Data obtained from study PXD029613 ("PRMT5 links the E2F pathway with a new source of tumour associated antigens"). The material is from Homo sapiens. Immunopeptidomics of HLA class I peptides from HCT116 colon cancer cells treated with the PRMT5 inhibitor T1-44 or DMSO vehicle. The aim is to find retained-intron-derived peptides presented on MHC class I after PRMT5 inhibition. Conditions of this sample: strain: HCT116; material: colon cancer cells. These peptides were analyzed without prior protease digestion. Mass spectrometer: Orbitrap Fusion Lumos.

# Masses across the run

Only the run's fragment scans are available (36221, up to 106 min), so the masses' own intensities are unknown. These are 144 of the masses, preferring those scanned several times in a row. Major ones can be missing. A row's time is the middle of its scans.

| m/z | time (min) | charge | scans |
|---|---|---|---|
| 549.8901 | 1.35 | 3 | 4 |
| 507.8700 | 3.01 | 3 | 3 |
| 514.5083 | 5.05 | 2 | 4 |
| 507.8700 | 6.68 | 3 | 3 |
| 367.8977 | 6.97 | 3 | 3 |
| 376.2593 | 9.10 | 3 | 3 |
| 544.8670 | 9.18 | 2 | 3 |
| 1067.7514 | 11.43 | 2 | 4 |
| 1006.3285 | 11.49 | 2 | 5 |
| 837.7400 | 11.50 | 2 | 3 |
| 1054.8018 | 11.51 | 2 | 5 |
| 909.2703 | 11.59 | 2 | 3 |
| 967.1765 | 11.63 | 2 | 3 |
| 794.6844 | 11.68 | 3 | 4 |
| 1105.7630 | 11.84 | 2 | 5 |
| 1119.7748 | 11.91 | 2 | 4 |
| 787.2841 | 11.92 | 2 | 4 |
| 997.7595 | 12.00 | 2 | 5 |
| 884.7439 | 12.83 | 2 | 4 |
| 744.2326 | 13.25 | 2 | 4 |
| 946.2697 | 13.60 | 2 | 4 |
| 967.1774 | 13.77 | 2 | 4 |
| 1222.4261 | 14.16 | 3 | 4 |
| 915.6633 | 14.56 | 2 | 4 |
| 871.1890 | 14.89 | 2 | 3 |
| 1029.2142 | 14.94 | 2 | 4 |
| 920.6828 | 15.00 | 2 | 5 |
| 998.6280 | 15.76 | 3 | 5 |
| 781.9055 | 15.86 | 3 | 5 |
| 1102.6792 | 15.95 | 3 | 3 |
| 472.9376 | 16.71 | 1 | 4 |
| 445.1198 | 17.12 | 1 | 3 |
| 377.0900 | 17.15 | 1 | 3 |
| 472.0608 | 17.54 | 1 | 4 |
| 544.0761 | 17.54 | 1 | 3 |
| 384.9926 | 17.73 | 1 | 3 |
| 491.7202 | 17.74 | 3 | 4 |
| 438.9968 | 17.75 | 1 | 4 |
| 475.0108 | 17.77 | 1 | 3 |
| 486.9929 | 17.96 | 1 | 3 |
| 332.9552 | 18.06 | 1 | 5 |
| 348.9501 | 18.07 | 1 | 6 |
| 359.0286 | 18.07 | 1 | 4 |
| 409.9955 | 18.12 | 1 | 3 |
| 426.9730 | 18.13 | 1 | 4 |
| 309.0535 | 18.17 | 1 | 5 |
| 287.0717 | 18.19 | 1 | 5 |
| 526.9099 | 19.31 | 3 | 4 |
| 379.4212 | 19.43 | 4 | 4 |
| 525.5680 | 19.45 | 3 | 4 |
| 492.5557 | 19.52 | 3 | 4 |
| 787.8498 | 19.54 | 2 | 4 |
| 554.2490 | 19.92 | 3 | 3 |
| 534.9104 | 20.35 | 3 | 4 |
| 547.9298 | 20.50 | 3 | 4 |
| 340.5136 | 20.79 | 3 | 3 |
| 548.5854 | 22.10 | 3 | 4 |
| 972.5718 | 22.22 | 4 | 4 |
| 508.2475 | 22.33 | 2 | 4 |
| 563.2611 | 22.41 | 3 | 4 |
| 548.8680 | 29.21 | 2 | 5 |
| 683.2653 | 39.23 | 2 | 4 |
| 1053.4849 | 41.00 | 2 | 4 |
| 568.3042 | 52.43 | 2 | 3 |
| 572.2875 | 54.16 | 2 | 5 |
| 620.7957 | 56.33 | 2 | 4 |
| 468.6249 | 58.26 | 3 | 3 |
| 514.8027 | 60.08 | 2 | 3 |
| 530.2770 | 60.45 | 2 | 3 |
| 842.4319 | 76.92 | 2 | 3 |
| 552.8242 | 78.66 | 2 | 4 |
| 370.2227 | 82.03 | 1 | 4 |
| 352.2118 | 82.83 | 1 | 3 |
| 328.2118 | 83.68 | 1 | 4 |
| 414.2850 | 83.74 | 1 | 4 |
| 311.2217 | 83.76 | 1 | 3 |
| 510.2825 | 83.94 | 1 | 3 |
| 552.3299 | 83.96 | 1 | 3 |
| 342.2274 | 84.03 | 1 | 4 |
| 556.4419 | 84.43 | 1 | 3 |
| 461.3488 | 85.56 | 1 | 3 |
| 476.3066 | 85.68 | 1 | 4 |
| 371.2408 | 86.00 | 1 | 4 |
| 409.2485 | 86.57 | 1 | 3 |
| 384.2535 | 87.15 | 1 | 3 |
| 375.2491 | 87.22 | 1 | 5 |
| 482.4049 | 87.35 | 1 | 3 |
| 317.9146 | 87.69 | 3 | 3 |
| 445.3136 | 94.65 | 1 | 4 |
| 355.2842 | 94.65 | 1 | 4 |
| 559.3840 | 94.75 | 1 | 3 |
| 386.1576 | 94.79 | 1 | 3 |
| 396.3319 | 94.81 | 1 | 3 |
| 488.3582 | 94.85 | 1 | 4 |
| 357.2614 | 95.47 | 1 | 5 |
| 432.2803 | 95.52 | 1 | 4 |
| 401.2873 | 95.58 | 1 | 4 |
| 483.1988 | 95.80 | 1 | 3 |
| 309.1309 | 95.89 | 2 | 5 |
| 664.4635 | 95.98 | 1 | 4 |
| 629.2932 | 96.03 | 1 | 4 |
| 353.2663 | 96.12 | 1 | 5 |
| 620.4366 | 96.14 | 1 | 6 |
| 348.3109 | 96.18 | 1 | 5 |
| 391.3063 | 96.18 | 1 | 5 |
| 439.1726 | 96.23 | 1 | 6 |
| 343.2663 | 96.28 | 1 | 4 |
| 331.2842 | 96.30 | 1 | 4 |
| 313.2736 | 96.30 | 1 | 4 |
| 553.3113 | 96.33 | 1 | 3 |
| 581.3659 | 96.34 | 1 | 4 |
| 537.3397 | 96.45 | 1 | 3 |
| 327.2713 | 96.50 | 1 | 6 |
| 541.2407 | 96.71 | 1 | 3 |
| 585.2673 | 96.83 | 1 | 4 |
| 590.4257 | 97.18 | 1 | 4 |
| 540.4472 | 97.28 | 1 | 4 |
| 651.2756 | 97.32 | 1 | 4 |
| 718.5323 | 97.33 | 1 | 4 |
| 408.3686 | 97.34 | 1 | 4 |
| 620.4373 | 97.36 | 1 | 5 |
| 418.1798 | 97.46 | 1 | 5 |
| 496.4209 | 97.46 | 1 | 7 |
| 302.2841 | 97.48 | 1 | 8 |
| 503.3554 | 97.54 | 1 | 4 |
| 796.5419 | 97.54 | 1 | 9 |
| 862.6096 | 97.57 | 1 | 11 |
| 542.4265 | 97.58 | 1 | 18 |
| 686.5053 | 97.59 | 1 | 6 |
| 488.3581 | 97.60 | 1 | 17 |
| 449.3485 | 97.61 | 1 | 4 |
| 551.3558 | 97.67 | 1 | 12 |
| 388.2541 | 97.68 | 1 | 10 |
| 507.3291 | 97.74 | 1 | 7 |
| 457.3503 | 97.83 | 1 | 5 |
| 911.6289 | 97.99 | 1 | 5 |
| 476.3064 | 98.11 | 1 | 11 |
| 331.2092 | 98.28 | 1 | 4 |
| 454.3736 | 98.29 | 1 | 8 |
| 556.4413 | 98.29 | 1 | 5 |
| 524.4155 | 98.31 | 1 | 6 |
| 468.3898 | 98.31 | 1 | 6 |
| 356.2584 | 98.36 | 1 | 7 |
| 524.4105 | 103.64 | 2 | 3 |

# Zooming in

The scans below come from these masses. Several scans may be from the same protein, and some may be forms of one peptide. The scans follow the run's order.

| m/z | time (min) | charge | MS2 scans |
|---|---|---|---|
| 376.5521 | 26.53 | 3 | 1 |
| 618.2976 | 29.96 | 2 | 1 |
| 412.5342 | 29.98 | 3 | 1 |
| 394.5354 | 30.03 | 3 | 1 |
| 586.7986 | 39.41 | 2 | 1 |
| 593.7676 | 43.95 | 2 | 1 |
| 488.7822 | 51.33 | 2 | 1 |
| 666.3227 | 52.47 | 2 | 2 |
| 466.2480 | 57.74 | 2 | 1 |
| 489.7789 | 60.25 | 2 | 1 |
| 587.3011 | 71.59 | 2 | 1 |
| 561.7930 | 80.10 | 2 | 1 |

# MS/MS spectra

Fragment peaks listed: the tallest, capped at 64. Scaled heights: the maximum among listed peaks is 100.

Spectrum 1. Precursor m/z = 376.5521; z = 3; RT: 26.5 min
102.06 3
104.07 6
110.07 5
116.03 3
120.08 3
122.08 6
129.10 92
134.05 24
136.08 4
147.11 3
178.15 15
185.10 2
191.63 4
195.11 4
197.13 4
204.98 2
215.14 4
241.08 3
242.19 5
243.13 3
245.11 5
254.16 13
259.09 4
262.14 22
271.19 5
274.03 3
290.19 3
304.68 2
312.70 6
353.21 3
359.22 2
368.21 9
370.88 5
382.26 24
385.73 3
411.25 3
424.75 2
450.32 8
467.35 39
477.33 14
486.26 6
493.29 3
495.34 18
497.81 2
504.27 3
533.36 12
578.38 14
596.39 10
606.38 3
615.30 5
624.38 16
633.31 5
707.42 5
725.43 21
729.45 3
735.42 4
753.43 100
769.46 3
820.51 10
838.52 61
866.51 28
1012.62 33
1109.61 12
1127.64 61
Candidate: PRKIEEIKD (confidence 0.99)
Fragment annotation:
imm(E): 102.06
y1-18: 116.03
y1: 134.05
b3^2+: 191.63
y2-17: 245.11
b2: 254.16
y2: 262.14
b5^2+: 312.70
b6-18^2+: 368.21
precursor-17^3+: 370.88
b3: 382.26
b7-18^2+: 424.75
a4: 467.35
b4-18: 477.33
y4-18: 486.26
b4: 495.34
b8^2+: 497.81
y4: 504.27
a5: 596.39
b5-18: 606.38
y5-18: 615.30
b5: 624.38
y5: 633.31
a6: 725.43
b6-18: 735.42
b6: 753.43
a7: 838.52
b7: 866.51
precursor: 1127.64

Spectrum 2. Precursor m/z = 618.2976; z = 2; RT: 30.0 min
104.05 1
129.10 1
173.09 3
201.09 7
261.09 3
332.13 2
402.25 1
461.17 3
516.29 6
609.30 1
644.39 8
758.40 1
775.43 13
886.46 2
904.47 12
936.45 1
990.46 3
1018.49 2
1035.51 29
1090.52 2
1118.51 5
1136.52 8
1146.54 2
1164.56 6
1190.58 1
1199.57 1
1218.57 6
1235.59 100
Candidate: AEMEMKNRQV (confidence 0.99)
Fragment annotation:
imm(M): 104.05
a2: 173.09
b2: 201.09
int. EM: 261.09
b3: 332.13
y3: 402.25
b4: 461.17
y4: 516.29
precursor-18^2+: 609.30
y5: 644.39
y6-17: 758.40
y6: 775.43
y7-18: 886.46
y7: 904.47
b8: 990.46
y8-17: 1018.49
y8: 1035.51
a9: 1090.52
b9: 1118.51
y9-18: 1146.54
y9: 1164.56
precursor: 1235.59

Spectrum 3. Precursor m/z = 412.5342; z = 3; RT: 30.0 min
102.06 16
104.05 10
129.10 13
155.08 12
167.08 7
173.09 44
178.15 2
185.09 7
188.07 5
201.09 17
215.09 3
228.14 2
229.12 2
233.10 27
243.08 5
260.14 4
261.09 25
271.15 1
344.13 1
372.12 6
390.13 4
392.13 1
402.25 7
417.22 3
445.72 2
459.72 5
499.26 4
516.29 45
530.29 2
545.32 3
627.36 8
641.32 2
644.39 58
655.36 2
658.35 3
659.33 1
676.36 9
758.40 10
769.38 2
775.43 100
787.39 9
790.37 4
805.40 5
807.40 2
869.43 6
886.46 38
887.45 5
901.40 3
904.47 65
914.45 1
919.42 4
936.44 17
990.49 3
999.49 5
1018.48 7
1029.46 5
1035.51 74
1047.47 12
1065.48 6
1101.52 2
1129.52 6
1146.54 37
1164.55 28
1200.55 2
The same neutral mass as scan 2, at another charge and at about the same time. The peaks in common include scan 2's b2, y3, y4, y5, y6, y7, y8 and y9.
Candidate: AEMEMKNRQV (confidence 0.99)
Fragment annotation:
imm(E): 102.06
imm(M): 104.05
a2: 173.09
b2: 201.09
y2-18: 228.14
y2-17: 229.12
int. EM-28: 233.10
int. EM-18: 243.08
int. MK: 260.14
int. EM: 261.09
int. NR: 271.15
int. EME-18: 372.12
int. EME: 390.13
int. MEM: 392.13
y3: 402.25
y4-17: 499.26
y4: 516.29
int. MKNR: 530.29
y5-17: 627.36
y5: 644.39
y6-17: 758.40
y6: 775.43
y7-18: 886.46
y7-17: 887.45
y7: 904.47
y8-17: 1018.48
y8: 1035.51
y9-18: 1146.54
y9: 1164.55

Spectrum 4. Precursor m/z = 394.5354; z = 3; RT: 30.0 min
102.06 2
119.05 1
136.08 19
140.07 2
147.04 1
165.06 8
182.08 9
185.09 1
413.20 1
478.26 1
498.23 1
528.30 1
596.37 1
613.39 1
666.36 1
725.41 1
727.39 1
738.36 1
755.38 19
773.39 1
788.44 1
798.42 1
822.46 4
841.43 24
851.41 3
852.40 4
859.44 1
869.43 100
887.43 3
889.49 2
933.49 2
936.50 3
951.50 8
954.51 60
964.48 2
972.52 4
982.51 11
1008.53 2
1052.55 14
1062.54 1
Candidate: ETERTRNLY (confidence 0.99)
Fragment annotation:
a1: 102.06
imm(Y): 136.08
y1: 182.08
b4-18: 498.23
int. RTRN: 528.30
y5: 666.36
b6-18: 755.38
b6: 773.39
y6: 822.46
a7: 859.44
b7-18: 869.43
b7: 887.43
y7-18: 933.49
y7: 951.50
b8-18: 982.51
y8: 1052.55

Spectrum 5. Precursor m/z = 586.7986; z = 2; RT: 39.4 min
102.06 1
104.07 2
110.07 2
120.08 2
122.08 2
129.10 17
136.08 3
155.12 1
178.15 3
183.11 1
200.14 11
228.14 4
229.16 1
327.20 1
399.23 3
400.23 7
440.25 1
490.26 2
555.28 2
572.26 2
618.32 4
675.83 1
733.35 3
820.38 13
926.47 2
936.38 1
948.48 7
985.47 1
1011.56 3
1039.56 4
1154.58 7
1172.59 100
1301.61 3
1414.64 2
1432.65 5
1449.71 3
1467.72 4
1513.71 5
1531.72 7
Candidate: [Gln->pyro-Glu]-QLKSDQSRLD (confidence 0.99)
Fragment annotation:
b4: 440.25
y4: 490.26
b5: 555.28
y5: 618.32
y6: 733.35
y7: 820.38
b8: 926.47
y8: 948.48
a9: 1011.56
b9: 1039.56
precursor: 1172.59

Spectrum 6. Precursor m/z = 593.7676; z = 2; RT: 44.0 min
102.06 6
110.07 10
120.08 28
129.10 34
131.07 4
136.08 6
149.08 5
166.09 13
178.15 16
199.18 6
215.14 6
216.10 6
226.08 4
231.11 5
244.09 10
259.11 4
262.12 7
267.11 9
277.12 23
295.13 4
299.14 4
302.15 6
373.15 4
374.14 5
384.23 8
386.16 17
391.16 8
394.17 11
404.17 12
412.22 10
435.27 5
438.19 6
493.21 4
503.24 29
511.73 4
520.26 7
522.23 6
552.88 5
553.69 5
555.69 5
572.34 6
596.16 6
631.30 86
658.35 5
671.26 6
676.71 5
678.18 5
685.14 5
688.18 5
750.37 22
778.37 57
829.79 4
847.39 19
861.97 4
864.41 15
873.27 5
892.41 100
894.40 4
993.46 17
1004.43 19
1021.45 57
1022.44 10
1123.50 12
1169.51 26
Candidate: HEHVQFNEF (confidence 0.99)
Fragment annotation:
imm(E): 102.06
imm(H): 110.07
imm(F): 120.08
y1: 166.09
int. NE-28: 216.10
int. NE-18: 226.08
int. NE: 244.09
int. FN: 262.12
b2: 267.11
y2-18: 277.12
y2: 295.13
b3-18: 386.16
y3-18: 391.16
b3: 404.17
b7-17^2+: 438.19
b4: 503.24
b5: 631.30
a6: 750.37
b6: 778.37
a7: 864.41
b7: 892.41
a8: 993.46
b8-17: 1004.43
b8: 1021.45

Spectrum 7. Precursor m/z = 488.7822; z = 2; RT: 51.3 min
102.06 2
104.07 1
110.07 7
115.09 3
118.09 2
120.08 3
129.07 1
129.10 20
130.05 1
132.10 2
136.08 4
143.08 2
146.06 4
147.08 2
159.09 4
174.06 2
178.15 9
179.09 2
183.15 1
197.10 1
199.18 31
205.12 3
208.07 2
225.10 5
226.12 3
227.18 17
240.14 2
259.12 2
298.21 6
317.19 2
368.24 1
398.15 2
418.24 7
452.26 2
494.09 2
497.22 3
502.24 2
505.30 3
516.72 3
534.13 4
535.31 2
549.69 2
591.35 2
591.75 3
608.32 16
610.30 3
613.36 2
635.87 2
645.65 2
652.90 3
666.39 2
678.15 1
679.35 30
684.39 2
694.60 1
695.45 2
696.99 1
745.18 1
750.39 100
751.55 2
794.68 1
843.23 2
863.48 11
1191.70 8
Candidate: ILAQHAQPV (confidence 0.55)
Fragment annotation:
imm(H): 110.07
y1: 118.09
a2: 199.18
int. QP: 226.12
b2: 227.18
b3: 298.21
y6: 679.35
y7: 750.39
y8: 863.48

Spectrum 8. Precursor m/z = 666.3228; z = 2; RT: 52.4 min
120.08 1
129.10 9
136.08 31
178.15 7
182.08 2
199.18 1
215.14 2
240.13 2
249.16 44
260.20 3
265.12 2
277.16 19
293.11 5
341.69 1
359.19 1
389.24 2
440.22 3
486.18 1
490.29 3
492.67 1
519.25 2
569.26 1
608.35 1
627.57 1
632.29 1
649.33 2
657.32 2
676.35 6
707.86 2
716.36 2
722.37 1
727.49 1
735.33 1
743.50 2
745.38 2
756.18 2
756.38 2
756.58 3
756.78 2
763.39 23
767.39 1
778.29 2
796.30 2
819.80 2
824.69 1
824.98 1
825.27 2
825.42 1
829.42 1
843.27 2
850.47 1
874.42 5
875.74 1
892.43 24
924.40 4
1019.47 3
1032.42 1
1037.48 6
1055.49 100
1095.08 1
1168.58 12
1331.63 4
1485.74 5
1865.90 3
Candidate: YLYESGETEKL (confidence 0.99)
Fragment annotation:
imm(Y): 136.08
a2: 249.16
y2: 260.20
int. YE-28: 265.12
b2: 277.16
int. YE: 293.11
int. TEK: 359.19
y3: 389.24
b3: 440.22
y4: 490.29
y9-18^2+: 519.25
b4: 569.26
precursor-18^2+: 657.32
y6: 676.35
y7-18: 745.38
y7: 763.39
y8-18: 874.42
y8: 892.43
y9-18: 1037.48
y9: 1055.49
y10: 1168.58
precursor: 1331.63

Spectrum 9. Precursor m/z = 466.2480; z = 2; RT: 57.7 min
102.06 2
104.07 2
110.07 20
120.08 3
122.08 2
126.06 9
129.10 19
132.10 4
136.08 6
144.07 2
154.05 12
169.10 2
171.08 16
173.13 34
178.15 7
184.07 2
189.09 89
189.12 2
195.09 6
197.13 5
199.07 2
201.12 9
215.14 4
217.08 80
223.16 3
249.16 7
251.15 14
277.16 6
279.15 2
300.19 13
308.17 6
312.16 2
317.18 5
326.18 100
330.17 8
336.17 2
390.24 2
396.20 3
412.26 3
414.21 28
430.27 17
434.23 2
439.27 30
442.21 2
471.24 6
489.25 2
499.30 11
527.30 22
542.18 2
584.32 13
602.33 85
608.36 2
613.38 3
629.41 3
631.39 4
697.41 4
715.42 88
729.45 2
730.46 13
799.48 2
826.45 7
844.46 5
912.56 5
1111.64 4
Candidate: SEIYIHGL (confidence 0.99)
Fragment annotation:
imm(E): 102.06
imm(H): 110.07
y1: 132.10
imm(Y): 136.08
a2: 189.09
y2: 189.12
int. HG: 195.09
b2-18: 199.07
b2: 217.08
int. IH-28: 223.16
int. IY-28: 249.16
int. IH: 251.15
int. IY: 277.16
y3-18: 308.17
b3-18: 312.16
y3: 326.18
b3: 330.17
int. IYI: 390.24
int. YIH: 414.21
y4: 439.27
int. YIHG: 471.24
int. IYIH: 527.30
y5: 602.33
y6: 715.42
y7-18: 826.45
y7: 844.46

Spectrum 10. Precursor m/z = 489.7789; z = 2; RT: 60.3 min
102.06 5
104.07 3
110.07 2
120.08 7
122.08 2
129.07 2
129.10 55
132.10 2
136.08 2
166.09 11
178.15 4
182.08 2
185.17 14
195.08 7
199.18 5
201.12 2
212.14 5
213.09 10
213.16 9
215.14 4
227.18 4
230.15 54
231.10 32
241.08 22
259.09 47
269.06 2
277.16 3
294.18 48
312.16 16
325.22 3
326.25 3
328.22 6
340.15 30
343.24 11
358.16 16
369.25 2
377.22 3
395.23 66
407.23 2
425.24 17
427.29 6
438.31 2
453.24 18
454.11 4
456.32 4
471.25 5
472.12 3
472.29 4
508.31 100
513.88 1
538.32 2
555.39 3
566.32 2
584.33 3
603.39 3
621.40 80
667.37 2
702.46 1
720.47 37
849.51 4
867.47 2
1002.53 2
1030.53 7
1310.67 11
Candidate: EEVLLTFK (confidence 0.99)
Fragment annotation:
a1: 102.06
imm(F): 120.08
y1-18: 129.10
int. VL-28: 185.17
int. LL-28: 199.18
int. VL: 213.16
int. LT: 215.14
int. LL: 227.18
a2: 231.10
b2-18: 241.08
b2: 259.09
y2-17: 277.16
y2: 294.18
int. VLL: 326.25
int. LLT: 328.22
b3-18: 340.15
b3: 358.16
y3-18: 377.22
y3: 395.23
int. VLLT: 427.29
b4-18: 453.24
b4: 471.25
y4: 508.31
b5-18: 566.32
b5: 584.33
y5-18: 603.39
y5: 621.40
b6-18: 667.37
y6-18: 702.46
y6: 720.47
y7: 849.51

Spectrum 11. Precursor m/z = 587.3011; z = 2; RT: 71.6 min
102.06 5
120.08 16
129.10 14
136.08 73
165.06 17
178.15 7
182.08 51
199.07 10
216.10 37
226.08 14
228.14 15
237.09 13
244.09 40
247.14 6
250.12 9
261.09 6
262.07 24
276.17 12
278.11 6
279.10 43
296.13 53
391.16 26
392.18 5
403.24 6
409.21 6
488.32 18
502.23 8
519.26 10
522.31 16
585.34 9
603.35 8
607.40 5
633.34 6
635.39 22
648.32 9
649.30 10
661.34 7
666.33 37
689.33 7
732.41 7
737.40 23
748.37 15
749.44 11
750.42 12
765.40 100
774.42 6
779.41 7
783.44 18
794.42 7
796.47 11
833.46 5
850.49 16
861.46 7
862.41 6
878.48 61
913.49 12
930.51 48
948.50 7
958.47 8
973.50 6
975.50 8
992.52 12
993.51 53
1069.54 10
Candidate: NLYQVFINY (confidence 0.50); or NLYQFVINY (confidence 0.45)
The order of two neighbouring residues is in doubt.
Fragment annotation (top candidate):
imm(F): 120.08
imm(Y): 136.08
y1: 182.08
b2: 228.14
int. VF: 247.14
y2-18: 278.11
y2-17: 279.10
y2: 296.13
y3-17: 392.18
y3: 409.21
b4-17: 502.23
b4: 519.26
a6: 737.40
b6-17: 748.37
b6: 765.40
a7: 850.49
b7-17: 861.46
b7: 878.48
b8-17: 975.50
b8: 992.52

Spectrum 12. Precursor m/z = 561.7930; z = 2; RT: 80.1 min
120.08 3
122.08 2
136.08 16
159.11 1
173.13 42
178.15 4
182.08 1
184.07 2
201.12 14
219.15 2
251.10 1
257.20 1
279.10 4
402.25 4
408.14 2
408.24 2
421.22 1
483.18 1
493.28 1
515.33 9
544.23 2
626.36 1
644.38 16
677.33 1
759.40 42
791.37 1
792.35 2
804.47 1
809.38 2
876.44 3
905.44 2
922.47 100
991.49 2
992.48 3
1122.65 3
Candidate: SLYDELRNL (confidence 0.99)
Fragment annotation:
imm(Y): 136.08
a2: 173.13
b2: 201.12
int. YD-28: 251.10
int. YD: 279.10
y3: 402.25
int. YDE: 408.14
y4: 515.33
y5-18: 626.36
y5: 644.38
y6: 759.40
y7-17: 905.44
y7: 922.47
b8: 991.49

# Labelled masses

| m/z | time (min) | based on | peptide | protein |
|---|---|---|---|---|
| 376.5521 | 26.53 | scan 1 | PRKIEEIKD | RPL38 |
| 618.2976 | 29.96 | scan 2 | AEMEMKNRQV | CRNKL1 |
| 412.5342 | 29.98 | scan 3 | AEMEMKNRQV | CRNKL1 |
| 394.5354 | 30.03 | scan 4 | ETERTRNLY | CRNKL1 |
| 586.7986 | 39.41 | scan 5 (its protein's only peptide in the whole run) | [Gln->pyro-Glu]-QLKSDQSRLD | KRT1 (or a close relative), a contaminant (rests on one peptide) |
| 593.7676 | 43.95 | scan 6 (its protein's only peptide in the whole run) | HEHVQFNEF | USP30 (rests on one peptide) |
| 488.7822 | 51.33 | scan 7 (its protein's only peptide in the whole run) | ILAQHAQPV (uncertain) | IQCH, if the peptide is right (rests on one peptide) |
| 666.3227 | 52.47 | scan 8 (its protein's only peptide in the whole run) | YLYESGETEKL | RMDN1 (rests on one peptide) |
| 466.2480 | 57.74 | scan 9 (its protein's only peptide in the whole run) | SEIYIHGL | POP7 (rests on one peptide) |
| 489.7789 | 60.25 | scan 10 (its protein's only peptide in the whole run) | EEVLLTFK | ADGRG2 (rests on one peptide) |
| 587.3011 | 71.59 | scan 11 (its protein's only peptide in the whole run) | NLYQVFINY (uncertain) | VAV3, if the peptide is right (rests on one peptide) |
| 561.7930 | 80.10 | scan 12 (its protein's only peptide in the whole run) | SLYDELRNL | MAP1S (rests on one peptide) |

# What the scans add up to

- Scans 2, 3 and 4: 2 peptides of Crooked neck-like protein 1 (CRNKL1, Q9BZJ0). These scans cover residues 283-292 and 691-699 of its 848 residues.